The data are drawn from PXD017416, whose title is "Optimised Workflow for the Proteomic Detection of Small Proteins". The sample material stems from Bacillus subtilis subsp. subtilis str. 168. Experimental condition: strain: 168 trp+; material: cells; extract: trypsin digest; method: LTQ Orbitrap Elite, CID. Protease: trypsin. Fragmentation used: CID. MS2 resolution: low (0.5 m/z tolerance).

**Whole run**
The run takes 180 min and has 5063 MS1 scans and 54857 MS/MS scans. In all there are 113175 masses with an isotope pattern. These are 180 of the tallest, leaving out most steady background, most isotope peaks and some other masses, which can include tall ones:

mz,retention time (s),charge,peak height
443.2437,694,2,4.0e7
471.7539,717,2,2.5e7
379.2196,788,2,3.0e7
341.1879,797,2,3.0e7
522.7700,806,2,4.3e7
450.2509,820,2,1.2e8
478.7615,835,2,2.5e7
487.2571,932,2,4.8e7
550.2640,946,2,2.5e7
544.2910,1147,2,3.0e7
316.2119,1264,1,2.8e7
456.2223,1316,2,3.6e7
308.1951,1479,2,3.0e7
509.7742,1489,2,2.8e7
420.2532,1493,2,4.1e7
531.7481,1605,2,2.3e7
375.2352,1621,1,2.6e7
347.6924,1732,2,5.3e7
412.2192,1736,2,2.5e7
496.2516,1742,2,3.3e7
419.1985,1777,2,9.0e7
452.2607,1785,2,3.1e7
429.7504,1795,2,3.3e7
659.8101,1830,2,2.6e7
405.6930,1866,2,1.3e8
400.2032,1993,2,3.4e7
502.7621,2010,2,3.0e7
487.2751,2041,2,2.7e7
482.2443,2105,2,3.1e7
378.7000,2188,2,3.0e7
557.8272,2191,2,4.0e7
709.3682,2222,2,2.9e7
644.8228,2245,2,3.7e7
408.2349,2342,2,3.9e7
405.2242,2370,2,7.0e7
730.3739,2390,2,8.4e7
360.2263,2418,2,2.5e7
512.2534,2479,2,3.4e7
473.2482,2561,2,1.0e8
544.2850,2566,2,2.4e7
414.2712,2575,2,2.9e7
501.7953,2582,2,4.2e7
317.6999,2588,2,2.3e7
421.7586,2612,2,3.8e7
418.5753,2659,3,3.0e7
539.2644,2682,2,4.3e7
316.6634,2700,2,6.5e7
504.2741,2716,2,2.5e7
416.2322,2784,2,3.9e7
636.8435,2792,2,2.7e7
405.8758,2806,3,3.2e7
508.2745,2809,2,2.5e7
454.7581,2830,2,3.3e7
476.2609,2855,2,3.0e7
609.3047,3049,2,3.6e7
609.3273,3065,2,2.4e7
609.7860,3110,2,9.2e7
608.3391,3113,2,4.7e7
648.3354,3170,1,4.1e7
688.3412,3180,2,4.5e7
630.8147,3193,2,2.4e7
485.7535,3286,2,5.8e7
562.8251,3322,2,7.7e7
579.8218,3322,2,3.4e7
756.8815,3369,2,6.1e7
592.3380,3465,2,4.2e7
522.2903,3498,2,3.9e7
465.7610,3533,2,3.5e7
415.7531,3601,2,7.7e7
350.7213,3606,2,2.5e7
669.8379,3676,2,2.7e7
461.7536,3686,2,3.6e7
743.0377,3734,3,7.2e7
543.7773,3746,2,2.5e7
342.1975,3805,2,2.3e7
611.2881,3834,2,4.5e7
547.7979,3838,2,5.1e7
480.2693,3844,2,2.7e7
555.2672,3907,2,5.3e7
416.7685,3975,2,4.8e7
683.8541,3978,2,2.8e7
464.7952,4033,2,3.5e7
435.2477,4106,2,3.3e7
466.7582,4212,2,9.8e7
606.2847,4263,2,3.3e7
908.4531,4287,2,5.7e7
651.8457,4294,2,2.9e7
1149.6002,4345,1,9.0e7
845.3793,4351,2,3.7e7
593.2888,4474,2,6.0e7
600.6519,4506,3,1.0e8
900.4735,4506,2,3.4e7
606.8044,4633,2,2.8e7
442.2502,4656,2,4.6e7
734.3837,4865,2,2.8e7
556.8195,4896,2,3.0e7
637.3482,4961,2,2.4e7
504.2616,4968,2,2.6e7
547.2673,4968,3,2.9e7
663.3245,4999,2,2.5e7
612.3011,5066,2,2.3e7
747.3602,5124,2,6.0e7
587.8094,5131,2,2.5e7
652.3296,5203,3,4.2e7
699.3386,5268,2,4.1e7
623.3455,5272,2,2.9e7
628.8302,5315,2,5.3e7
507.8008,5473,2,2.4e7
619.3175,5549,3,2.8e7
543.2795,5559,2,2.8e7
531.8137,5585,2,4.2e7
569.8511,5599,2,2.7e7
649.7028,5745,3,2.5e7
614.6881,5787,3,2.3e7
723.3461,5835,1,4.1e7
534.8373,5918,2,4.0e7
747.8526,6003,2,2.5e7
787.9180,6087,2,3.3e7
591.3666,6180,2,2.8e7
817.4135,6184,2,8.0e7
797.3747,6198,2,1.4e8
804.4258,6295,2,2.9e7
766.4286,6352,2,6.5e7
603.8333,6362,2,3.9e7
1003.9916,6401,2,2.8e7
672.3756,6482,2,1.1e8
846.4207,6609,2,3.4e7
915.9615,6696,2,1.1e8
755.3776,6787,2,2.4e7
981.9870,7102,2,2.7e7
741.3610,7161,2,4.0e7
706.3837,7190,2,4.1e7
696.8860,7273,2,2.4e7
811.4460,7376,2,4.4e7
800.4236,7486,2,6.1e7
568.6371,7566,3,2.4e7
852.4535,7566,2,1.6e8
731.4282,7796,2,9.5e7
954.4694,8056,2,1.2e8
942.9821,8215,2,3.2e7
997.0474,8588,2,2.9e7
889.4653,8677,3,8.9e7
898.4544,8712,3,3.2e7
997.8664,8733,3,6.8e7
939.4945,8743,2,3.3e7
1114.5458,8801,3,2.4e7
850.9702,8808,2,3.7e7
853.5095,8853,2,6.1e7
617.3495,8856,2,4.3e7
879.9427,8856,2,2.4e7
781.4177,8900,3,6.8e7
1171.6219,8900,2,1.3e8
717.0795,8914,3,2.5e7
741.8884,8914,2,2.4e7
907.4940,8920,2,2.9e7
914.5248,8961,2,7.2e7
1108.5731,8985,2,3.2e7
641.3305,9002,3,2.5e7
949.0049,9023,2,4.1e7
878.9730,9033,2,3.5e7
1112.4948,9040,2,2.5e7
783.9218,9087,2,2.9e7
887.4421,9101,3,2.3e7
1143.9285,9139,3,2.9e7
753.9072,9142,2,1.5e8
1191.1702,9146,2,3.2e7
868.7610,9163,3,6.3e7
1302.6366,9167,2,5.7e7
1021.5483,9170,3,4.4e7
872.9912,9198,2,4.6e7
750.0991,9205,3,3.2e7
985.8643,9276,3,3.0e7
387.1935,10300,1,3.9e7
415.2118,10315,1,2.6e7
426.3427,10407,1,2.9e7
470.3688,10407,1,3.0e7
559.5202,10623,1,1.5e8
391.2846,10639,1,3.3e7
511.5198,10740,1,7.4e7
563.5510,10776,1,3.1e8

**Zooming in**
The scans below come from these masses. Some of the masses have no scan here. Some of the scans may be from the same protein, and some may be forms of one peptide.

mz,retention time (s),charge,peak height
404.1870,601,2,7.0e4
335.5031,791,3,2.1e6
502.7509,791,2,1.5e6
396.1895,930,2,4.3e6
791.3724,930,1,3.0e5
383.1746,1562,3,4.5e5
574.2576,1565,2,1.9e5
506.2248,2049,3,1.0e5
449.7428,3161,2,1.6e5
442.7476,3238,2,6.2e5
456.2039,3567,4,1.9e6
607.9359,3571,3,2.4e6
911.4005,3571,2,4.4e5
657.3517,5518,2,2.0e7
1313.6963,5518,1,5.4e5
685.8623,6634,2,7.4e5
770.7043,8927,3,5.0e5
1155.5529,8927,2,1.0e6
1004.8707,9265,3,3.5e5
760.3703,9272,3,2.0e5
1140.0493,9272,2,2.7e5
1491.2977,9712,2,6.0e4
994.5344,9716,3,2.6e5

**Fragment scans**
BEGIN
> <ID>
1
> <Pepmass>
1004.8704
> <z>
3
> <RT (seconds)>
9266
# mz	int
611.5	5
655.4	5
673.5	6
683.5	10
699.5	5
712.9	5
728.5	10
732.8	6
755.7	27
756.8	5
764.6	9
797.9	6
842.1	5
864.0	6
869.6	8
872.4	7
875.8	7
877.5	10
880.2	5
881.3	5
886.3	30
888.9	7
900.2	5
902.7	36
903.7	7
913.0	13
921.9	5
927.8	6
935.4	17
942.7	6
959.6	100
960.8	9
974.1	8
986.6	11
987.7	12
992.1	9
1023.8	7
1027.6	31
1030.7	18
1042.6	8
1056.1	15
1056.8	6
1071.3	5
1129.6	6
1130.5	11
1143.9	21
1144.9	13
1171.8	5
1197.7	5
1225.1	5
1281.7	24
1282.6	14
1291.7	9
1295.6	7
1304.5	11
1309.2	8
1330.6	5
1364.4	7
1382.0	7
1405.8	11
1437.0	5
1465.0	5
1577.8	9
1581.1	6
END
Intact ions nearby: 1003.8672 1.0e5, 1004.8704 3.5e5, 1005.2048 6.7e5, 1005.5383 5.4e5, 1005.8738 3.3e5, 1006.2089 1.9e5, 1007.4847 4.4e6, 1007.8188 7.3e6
Assigned peaks: [(755.7, "y6"), (902.7, "y7"), (959.6, "y8"), (1030.7, "y9"), (1143.9, "y10"), (921.9, "y17^2"), (1071.3, "y20^2"), (1304.5, "y25^2"), (673.5, "b6"), (872.4, "b8"), (1171.8, "b11"), (886.3, "b17^2"), (935.4, "b18^2"), (992.1, "b19^2"), (1027.6, "b20^2"), (1056.1, "b21^2"), (942.7, "y8-17"), (655.4, "b6-18"), (756.8, "y6 iso1"), (903.7, "y7 iso1"), (960.8, "y8 iso1"), (1144.9, "y10 iso1")]
Leading candidate: EYIPAVQAGLEDALENGVLAGFPLID[Carbamidomethyl]IK, very weak, 35% / another sequence or form, moderate, 65%
From: Elongation factor G (fusA, P80868), if the peptide is right

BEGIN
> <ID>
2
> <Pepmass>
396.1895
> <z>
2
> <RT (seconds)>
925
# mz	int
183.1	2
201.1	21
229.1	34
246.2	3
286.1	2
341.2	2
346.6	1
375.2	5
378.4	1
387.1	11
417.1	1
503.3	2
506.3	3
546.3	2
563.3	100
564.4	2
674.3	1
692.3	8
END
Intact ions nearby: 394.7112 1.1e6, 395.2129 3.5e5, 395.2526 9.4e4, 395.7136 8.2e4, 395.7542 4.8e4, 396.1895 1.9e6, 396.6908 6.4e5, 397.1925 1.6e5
Assigned peaks: [(246.2, "y2"), (375.2, "y3"), (506.3, "y4"), (563.3, "y5"), (692.3, "y6"), (229.1, "b2"), (674.3, "y6-18"), (201.1, "a2"), (387.1, "precursor-18^2"), (564.4, "y5 iso1")]
Leading candidate: VEGMEAR, very strong, 99%
From: Elongation factor G (fusA, P80868)

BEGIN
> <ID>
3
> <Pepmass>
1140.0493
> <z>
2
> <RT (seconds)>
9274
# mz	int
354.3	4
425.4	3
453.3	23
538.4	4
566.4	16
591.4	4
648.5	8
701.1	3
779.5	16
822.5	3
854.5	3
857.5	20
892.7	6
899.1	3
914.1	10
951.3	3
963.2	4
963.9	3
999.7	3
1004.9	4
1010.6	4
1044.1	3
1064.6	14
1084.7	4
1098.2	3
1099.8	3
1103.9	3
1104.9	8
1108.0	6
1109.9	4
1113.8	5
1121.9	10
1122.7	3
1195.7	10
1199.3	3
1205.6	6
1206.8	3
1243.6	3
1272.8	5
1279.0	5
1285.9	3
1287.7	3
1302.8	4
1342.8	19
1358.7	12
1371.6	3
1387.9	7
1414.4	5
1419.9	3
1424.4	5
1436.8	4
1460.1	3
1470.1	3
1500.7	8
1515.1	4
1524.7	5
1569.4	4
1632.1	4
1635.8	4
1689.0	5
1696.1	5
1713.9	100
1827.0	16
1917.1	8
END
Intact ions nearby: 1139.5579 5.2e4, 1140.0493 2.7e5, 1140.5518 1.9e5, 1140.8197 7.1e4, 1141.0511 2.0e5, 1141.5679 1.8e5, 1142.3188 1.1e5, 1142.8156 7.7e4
Assigned peaks: [(591.4, "y5"), (648.5, "y6"), (779.5, "y7"), (892.7, "y8"), (1064.6, "y10"), (1195.7, "y11"), (1358.7, "y12"), (1713.9, "y15"), (857.5, "y15^2"), (1827.0, "y16"), (914.1, "y16^2"), (354.3, "b3"), (453.3, "b4"), (566.4, "b5"), (1084.7, "b9"), (1272.8, "b11"), (1387.9, "b12"), (1500.7, "b13"), (1689.0, "b15"), (1917.1, "b17"), (425.4, "a4"), (538.4, "a5")]
Leading candidate: [Delta:H(2)C(2)]-VEVVIPEEYMGDIMGDITSR, strong, 90%
From: Elongation factor G (fusA, P80868)

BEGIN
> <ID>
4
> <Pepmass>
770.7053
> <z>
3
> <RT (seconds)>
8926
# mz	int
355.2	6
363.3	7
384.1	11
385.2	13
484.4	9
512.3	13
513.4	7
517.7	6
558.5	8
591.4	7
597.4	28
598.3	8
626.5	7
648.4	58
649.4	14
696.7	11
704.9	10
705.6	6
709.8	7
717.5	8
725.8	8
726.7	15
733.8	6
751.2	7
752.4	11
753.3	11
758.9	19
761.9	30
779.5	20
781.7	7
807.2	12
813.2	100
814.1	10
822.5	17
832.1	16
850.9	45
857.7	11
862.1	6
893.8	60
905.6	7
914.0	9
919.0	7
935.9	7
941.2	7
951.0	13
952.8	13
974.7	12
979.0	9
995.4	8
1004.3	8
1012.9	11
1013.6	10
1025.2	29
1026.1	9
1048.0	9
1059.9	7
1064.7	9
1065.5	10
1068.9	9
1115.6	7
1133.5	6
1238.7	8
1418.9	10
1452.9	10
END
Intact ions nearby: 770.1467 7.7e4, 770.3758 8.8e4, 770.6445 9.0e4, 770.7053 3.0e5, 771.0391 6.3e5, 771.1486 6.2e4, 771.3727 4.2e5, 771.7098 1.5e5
Relative to scan 3, this peptide measures about 31.01 Da heavier. Shared peaks include scan 3's y5, y6, y7, y10, y15^2 and y16^2. Moved by the same mass: that scan's b3 to 385.2, b4 to 484.4, b5 to 597.4, b9 to 1115.6.
Assigned peaks: [(363.3, "y3"), (591.4, "y5"), (648.4, "y6"), (779.5, "y7"), (1064.7, "y10"), (857.7, "y15^2"), (914.0, "y16^2"), (1012.9, "y18^2"), (385.2, "b3"), (484.4, "b4"), (597.4, "b5"), (1115.6, "b9"), (558.5, "b9^2"), (709.8, "b12^2"), (832.1, "b14^2"), (974.7, "b17^2"), (1025.2, "b18^2"), (649.4, "y6 iso1")]
Leading candidate: [Carbamidomethyl]-VEVVIPEEYMGDIMGDITSR, moderate, 70% / another sequence or form, very weak, 30%
From: Elongation factor G (fusA, P80868), if the peptide is right

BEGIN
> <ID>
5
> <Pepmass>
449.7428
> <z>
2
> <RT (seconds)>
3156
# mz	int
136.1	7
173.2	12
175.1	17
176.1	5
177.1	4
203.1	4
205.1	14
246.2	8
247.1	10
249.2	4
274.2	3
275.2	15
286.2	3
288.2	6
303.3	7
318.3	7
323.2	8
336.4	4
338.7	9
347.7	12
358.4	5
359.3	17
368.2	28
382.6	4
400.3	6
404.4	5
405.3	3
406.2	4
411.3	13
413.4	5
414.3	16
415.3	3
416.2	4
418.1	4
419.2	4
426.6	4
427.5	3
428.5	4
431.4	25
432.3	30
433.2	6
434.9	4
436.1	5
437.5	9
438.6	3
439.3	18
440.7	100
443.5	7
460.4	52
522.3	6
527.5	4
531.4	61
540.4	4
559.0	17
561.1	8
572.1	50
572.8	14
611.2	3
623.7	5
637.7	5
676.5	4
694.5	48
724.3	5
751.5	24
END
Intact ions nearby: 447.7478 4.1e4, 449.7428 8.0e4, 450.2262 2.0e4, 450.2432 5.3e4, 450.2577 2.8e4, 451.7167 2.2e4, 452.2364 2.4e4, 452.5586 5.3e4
Assigned peaks: [(175.1, "y1"), (288.2, "y2"), (359.3, "y3"), (460.4, "y4"), (531.4, "y5"), (694.5, "y6"), (347.7, "y6^2"), (751.5, "y7"), (205.1, "b2"), (368.2, "b3"), (439.3, "b4"), (540.4, "b5"), (724.3, "b7"), (338.7, "y6-18^2"), (522.3, "b5-18"), (411.3, "a4"), (440.7, "precursor-18^2"), (136.1, "imm(Y)")]
Leading candidate: FGYATALR, very strong, 99%
From: Elongation factor G (fusA, P80868)

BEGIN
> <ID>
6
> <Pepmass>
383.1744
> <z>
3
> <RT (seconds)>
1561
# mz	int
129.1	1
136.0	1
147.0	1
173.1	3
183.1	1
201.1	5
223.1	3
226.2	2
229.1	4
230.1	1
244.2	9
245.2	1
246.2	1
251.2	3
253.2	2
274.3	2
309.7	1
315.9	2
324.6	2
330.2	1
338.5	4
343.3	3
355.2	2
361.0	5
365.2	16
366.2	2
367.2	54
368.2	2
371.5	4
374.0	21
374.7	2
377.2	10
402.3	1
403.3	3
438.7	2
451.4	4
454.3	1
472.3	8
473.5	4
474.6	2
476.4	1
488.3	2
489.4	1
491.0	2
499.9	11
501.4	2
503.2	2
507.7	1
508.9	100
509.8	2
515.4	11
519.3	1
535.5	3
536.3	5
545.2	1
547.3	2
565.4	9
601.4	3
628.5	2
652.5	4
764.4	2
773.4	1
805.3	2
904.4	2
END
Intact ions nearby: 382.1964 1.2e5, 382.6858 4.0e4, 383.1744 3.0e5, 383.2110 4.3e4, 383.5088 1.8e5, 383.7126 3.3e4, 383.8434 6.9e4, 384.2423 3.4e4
Assigned peaks: [(244.2, "y2"), (343.3, "y3"), (472.3, "y4"), (601.4, "y5"), (451.4, "y7^2"), (508.9, "y8^2"), (274.3, "b4^2"), (403.3, "b6^2"), (904.4, "b7"), (501.4, "b8^2"), (374.0, "y6-18^2"), (499.9, "y8-18^2"), (229.1, "b2-18"), (377.2, "precursor-18^3")]
Leading candidate: MDHYEEVPK, very strong, 99%
From: Elongation factor G (fusA, P80868)

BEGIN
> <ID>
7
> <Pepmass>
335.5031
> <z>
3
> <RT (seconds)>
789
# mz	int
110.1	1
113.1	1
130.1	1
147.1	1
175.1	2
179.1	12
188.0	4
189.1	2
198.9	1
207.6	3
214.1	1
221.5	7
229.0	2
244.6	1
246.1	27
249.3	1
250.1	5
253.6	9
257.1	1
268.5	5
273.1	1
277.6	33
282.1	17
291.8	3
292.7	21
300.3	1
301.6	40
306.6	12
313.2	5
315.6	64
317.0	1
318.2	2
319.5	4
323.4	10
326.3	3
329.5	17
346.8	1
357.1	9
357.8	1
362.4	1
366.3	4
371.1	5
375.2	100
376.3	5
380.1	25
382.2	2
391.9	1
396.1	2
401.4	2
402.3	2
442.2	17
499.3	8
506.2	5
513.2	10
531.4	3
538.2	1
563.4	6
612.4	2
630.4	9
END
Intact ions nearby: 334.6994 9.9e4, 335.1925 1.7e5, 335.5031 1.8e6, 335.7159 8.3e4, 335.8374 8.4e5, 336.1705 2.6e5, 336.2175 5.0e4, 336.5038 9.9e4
Compared with scan 2, this peptide measures about 213.12 Da heavier. The peaks in common include scan 2's y2, y3, y4 and y5. Moved by the same mass: scan 2's b2 to 442.2 (b4 here).
Assigned peaks: [(175.1, "y1"), (246.1, "y2"), (375.2, "y3"), (506.2, "y4"), (253.6, "y4^2"), (563.4, "y5"), (282.1, "y5^2"), (313.2, "b3"), (442.2, "b4"), (221.5, "b4^2"), (499.3, "b5"), (250.1, "b5^2"), (630.4, "b6"), (315.6, "b6^2"), (380.1, "b7^2"), (357.1, "y3-18"), (306.6, "b6-18^2"), (329.5, "precursor-18^3"), (376.3, "y3 iso1")]
Leading candidate: GRVEGMEAR, very strong, 99%
From: Elongation factor G (fusA, P80868)

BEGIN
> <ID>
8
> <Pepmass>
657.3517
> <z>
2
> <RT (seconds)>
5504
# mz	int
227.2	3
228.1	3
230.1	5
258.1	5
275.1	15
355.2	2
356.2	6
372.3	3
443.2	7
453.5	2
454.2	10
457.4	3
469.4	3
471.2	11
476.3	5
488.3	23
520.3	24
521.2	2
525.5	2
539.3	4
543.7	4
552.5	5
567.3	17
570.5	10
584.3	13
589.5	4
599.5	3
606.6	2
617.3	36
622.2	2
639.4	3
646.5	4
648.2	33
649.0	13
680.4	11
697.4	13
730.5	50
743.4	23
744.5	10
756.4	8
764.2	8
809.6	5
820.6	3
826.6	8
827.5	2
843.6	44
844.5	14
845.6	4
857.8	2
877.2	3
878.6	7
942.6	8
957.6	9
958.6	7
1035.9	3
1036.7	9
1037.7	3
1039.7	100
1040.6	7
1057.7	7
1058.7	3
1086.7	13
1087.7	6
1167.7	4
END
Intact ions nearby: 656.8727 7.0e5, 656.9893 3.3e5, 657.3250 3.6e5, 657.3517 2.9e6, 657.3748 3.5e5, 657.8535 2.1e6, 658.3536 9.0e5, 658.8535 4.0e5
Assigned peaks: [(488.3, "y4"), (617.3, "y5"), (730.5, "y6"), (843.6, "y7"), (942.6, "y8"), (1039.7, "y9"), (520.3, "y9^2"), (275.1, "b2"), (372.3, "b3"), (471.2, "b4"), (584.3, "b5"), (697.4, "b6"), (1036.7, "b9"), (1167.7, "b10"), (599.5, "y5-18"), (258.1, "b2-17"), (355.2, "b3-17"), (454.2, "b4-17"), (567.3, "b5-17"), (680.4, "b6-17"), (443.2, "a4"), (826.6, "b7 or y7-17"), (648.2, "precursor-18^2"), (844.5, "y7 iso1"), (1037.7, "b9 iso1"), (1040.6, "y9 iso1")]
Leading candidate: C[Carbamidomethyl]NPVLLEPIMK, very strong, 99%
From: Elongation factor G (fusA, P80868)

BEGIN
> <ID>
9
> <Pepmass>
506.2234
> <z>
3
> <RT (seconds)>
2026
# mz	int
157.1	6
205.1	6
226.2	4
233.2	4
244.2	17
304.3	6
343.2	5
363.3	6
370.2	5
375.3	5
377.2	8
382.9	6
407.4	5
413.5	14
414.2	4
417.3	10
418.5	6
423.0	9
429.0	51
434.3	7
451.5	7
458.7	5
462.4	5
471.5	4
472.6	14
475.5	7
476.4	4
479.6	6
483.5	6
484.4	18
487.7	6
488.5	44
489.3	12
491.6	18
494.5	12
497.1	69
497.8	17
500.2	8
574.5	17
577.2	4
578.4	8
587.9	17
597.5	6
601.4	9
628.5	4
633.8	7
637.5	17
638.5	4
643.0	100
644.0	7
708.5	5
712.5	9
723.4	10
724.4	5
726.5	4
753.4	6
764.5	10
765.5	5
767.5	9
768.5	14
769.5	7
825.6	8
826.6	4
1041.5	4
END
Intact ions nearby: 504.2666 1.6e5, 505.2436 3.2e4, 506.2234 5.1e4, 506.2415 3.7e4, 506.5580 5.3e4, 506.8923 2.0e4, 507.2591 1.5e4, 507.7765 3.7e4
Relative to scan 6, the neutral mass is about 369.15 Da heavier. Shared peaks include that scan's y2, y3, y5 and y7^2. Shifted by that mass, divided by the ion's charge: scan 6's b6^2 to 587.9 (b9^2 here).
Assigned peaks: [(244.2, "y2"), (343.2, "y3"), (601.4, "y5"), (764.5, "y6"), (382.9, "y6^2"), (451.5, "y7^2"), (574.5, "y9^2"), (643.0, "y10^2"), (429.0, "y10^3"), (708.5, "y11^2"), (233.2, "b2"), (370.2, "b3"), (753.4, "b6"), (587.9, "b9^2"), (637.5, "b10^2"), (205.1, "a2"), (472.6, "y11^3 or y4"), (765.5, "y6 iso1")]
Leading candidate: TMHMDHYEEVPK, very strong, 99%
From: Elongation factor G (fusA, P80868)

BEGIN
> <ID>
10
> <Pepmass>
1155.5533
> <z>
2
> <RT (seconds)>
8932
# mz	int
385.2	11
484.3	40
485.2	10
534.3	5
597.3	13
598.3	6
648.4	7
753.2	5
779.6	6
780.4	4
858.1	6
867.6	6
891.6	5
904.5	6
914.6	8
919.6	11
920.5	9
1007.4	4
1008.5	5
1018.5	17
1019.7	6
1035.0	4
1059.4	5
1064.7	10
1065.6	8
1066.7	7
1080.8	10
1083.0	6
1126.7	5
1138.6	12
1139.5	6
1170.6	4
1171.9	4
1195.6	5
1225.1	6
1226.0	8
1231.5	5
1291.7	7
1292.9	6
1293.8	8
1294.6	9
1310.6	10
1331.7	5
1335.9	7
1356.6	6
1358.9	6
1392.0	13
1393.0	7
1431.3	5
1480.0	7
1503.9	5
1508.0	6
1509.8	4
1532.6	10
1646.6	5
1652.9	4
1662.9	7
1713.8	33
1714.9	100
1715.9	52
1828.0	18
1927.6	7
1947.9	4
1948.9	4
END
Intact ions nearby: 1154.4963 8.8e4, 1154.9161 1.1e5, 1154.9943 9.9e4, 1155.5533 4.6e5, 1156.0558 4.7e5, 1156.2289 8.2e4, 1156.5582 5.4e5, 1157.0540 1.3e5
Compared with scan 3, the neutral mass is about 31.01 Da heavier. The peaks in common include scan 3's y6, y7, y10, y11 and y15. Moved by the same mass: that scan's b3 to 385.2, b4 to 484.3, b5 to 597.3, b17 to 1947.9.
Assigned peaks: [(648.4, "y6"), (779.6, "y7"), (1007.4, "y9"), (1064.7, "y10"), (1195.6, "y11"), (1713.8, "y15"), (385.2, "b3"), (484.3, "b4"), (597.3, "b5"), (1662.9, "b14"), (1947.9, "b17"), (485.2, "b4 iso1"), (1065.6, "y10 iso1"), (1948.9, "b17 iso1")]
Leading candidate: [Carbamidomethyl]-VEVVIPEEYMGDIMGDITSR, moderate, 75% / another sequence or form, very weak, 25%
From: Elongation factor G (fusA, P80868), if the peptide is right

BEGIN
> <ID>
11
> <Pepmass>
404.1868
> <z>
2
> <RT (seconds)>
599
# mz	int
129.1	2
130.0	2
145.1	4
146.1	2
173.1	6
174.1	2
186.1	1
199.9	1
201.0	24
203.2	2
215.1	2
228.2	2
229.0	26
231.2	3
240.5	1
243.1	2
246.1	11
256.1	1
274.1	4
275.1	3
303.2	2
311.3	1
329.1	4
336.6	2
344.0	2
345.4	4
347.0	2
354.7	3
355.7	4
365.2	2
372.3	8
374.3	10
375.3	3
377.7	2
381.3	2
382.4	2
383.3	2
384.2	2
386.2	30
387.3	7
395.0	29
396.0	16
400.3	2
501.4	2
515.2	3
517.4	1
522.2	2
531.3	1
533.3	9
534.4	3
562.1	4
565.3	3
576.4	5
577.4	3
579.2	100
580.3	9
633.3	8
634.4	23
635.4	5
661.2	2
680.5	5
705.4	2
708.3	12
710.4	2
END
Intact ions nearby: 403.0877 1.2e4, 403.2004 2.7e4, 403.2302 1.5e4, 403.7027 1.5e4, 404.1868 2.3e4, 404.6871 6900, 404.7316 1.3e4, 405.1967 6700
Compared with scan 2, this peptide measures about 15.99 Da heavier. The peaks in common include scan 2's b2 and y2. Shifted by that mass: that scan's y4 to 522.2, y5 to 579.2, y6 to 708.3.
Assigned peaks: [(246.1, "y2"), (522.2, "y4"), (579.2, "y5"), (708.3, "y6"), (229.0, "b2"), (633.3, "b6"), (228.2, "y2-18"), (201.0, "a2"), (395.0, "precursor-18^2"), (580.3, "y5 iso1")]
Leading candidate: VEGM[Oxidation]EAR, very strong, 99%
From: Elongation factor G (fusA, P80868)

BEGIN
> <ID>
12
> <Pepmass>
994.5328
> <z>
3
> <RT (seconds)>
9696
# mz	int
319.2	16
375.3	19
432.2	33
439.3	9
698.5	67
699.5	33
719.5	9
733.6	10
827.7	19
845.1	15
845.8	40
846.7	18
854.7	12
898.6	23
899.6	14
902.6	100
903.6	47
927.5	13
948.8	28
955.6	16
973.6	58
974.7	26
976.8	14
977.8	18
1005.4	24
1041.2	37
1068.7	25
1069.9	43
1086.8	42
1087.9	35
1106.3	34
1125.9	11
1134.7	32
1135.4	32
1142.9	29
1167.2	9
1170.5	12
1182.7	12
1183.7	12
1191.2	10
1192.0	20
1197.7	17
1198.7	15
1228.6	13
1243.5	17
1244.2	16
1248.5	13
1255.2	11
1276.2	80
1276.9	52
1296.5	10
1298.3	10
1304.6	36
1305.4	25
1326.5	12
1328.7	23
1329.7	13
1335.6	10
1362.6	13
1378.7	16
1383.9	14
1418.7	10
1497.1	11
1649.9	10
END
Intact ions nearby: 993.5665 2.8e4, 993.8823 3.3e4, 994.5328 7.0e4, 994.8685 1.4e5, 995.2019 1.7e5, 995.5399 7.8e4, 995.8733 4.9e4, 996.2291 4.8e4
Assigned peaks: [(375.3, "y3"), (698.5, "y6"), (845.8, "y7"), (902.6, "y8"), (973.6, "y9"), (1086.8, "y10"), (1192.0, "y23^2"), (1276.2, "y25^2"), (319.2, "b2"), (432.2, "b3"), (898.6, "b8"), (955.6, "b9"), (1197.7, "b11"), (1383.9, "b13"), (1191.2, "b23^2"), (1304.6, "b25^2"), (1418.7, "b27^2"), (927.5, "a9"), (827.7, "b7 or y7-18"), (948.8, "b18^2 or y18-18^2"), (1005.4, "b19^2 or y19-18^2"), (1068.7, "b10 or y10-18"), (846.7, "y7 iso1"), (899.6, "b8 iso1"), (903.6, "y8 iso1"), (974.7, "y9 iso1"), (1087.9, "y10 iso1"), (1198.7, "b11 iso1")]
Leading candidate: [Delta:H(2)C(2)]-EYIPAVQAGLEDALENGVLAGFPLIDIK, strong, 90%
From: Elongation factor G (fusA, P80868)

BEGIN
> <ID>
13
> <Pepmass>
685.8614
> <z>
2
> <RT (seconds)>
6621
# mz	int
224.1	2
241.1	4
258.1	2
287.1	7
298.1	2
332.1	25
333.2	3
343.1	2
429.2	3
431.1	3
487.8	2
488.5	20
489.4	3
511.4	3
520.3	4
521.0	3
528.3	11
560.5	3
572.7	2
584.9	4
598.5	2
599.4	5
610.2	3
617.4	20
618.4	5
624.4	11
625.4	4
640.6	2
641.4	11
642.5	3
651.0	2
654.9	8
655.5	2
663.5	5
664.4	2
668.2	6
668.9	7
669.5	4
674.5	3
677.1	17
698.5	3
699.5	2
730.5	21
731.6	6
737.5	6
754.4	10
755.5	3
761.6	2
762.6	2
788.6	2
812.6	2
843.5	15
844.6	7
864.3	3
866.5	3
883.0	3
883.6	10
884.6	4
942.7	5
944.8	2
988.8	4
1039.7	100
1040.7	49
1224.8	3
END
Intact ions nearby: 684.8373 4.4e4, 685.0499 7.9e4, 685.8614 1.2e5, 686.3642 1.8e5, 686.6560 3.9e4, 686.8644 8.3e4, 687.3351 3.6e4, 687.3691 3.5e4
Relative to scan 8, this peptide measures about 57.02 Da heavier. Recurring here: that scan's y4, y5, y6, y7, y8 and y9. Shifted by that mass: that scan's b2 to 332.1, b3 to 429.2, b4 to 528.3, b5 to 641.4, b6 to 754.4.
Assigned peaks: [(488.5, "y4"), (617.4, "y5"), (730.5, "y6"), (843.5, "y7"), (942.7, "y8"), (1039.7, "y9"), (332.1, "b2"), (429.2, "b3"), (528.3, "b4"), (641.4, "b5"), (754.4, "b6"), (883.6, "b7"), (1224.8, "b10"), (599.4, "y5-18"), (624.4, "b5-17"), (737.5, "b6-17"), (866.5, "b7-17"), (677.1, "precursor-18^2"), (489.4, "y4 iso1"), (618.4, "y5 iso1"), (625.4, "b5-17 iso1"), (642.5, "b5 iso1"), (731.6, "y6 iso1"), (755.5, "b6 iso1"), (844.6, "y7 iso1"), (884.6, "b7 iso1"), (1040.7, "y9 iso1")]
Leading candidate: [Carbamidomethyl]-C[Carbamidomethyl]NPVLLEPIMK, moderate, 70% / another sequence or form, very weak, 30%
From: Elongation factor G (fusA, P80868), if the peptide is right

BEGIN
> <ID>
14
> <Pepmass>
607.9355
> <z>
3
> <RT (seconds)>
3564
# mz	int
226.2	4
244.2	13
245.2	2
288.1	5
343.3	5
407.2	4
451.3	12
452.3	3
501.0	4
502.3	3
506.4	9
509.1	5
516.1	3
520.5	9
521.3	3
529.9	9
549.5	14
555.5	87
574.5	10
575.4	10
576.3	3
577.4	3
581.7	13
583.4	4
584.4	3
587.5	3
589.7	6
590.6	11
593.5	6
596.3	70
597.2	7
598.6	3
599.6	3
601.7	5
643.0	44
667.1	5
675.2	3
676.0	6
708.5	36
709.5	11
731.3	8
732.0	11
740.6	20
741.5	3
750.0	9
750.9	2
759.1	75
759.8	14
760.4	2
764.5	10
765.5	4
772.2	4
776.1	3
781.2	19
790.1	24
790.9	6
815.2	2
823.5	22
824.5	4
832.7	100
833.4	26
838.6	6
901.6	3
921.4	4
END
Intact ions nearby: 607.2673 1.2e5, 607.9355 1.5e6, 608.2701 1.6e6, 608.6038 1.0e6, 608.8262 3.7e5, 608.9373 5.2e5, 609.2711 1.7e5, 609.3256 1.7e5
Relative to scan 9, the neutral mass is about 305.14 Da heavier. Recurring here: scan 9's y2, y3, y6, y7^2, y9^2, y10^2 and y11^2. Moved by the same mass, divided by the ion's charge: scan 9's b3 to 675.2 (b6 here), b9^2 to 740.6 (b12^2 here), b10^2 to 790.1 (b13^2 here).
Assigned peaks: [(244.2, "y2"), (343.3, "y3"), (764.5, "y6"), (451.3, "y7^2"), (574.5, "y9^2"), (643.0, "y10^2"), (708.5, "y11^2"), (759.1, "y12^2"), (506.4, "y12^3"), (832.7, "y13^2"), (555.5, "y13^3"), (407.2, "b4"), (675.2, "b6"), (921.4, "b8"), (529.9, "b9^2"), (676.0, "b11^2"), (740.6, "b12^2"), (790.1, "b13^2"), (226.2, "y2-18"), (750.0, "y12-18^2"), (823.5, "y13-18^2"), (288.1, "b3-18"), (765.5, "y6 iso1")]
Leading candidate: GTFTMHMDHYEEVPK, very strong, 99%
From: Elongation factor G (fusA, P80868)

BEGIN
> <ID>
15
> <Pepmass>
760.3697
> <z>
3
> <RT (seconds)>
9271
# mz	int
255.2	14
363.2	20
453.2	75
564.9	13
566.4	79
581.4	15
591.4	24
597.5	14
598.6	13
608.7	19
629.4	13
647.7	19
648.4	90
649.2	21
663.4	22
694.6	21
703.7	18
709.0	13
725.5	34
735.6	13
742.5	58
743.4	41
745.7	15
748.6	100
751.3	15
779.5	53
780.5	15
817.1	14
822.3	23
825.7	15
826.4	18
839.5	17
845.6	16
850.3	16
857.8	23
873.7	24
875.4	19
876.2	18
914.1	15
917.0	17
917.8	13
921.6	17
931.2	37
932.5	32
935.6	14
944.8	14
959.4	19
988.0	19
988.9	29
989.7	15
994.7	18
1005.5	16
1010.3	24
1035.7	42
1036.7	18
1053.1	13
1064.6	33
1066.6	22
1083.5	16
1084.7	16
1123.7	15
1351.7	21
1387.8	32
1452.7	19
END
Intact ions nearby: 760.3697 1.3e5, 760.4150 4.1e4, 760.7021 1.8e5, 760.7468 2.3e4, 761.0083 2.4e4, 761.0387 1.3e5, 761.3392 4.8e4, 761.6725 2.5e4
The same neutral mass as scan 3, in a different charge state and at about the same time. Shared peaks include scan 3's b5, b12, y5, y6, y7, y10, y15^2 and y16^2.
Assigned peaks: [(363.2, "y3"), (591.4, "y5"), (648.4, "y6"), (779.5, "y7"), (1064.6, "y10"), (857.8, "y15^2"), (914.1, "y16^2"), (255.2, "b2"), (453.2, "b4"), (566.4, "b5"), (663.4, "b6"), (921.6, "b8"), (608.7, "b10^2"), (1387.8, "b12"), (694.6, "b12^2"), (1053.1, "b19^2"), (735.6, "y13-18^2"), (1066.6, "b9-18"), (649.2, "y6 iso1"), (780.5, "y7 iso1")]
Leading candidate: [Delta:H(2)C(2)]-VEVVIPEEYMGDIMGDITSR, strong, 90%
From: Elongation factor G (fusA, P80868)

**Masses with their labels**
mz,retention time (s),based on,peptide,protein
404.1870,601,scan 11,VEGM[Oxidation]EAR,fusA
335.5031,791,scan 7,GRVEGMEAR,fusA
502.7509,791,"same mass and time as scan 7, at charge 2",GRVEGMEAR,fusA
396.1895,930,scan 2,VEGMEAR,fusA
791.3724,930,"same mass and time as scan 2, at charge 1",VEGMEAR,fusA
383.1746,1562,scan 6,MDHYEEVPK,fusA
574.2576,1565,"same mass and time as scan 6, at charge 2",MDHYEEVPK,fusA
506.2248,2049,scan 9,TMHMDHYEEVPK,fusA
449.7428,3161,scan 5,FGYATALR,fusA
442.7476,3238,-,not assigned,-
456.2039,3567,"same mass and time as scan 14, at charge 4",GTFTMHMDHYEEVPK,fusA
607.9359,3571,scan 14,GTFTMHMDHYEEVPK,fusA
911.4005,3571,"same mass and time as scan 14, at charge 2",GTFTMHMDHYEEVPK,fusA
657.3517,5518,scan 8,C[Carbamidomethyl]NPVLLEPIMK,fusA
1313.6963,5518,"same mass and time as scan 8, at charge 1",C[Carbamidomethyl]NPVLLEPIMK,fusA
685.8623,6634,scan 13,[Carbamidomethyl]-C[Carbamidomethyl]NPVLLEPIMK (uncertain),"fusA, if the peptide is right"
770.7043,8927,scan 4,[Carbamidomethyl]-VEVVIPEEYMGDIMGDITSR (uncertain),"fusA, if the peptide is right"
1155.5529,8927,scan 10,[Carbamidomethyl]-VEVVIPEEYMGDIMGDITSR (uncertain),"fusA, if the peptide is right"
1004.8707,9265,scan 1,EYIPAVQAGLEDALENGVLAGFPLID[Carbamidomethyl]IK (only a guess),"fusA, if the peptide is right"
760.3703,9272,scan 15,[Delta:H(2)C(2)]-VEVVIPEEYMGDIMGDITSR,fusA
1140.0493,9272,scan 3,[Delta:H(2)C(2)]-VEVVIPEEYMGDIMGDITSR,fusA
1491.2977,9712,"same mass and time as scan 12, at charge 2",[Delta:H(2)C(2)]-EYIPAVQAGLEDALENGVLAGFPLIDIK,fusA
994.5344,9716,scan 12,[Delta:H(2)C(2)]-EYIPAVQAGLEDALENGVLAGFPLIDIK,fusA

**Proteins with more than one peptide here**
- Scans 2, 3, 5, 6, 7, 8, 9, 11, 12, 14 and 15: 9 peptides of Elongation factor G (fusA, P80868). These scans cover residues 535-562, 595-625, 627-635, 651-658 and 665-679 of its 692 residues. Scans 1, 4, 10 and 13 may belong here too.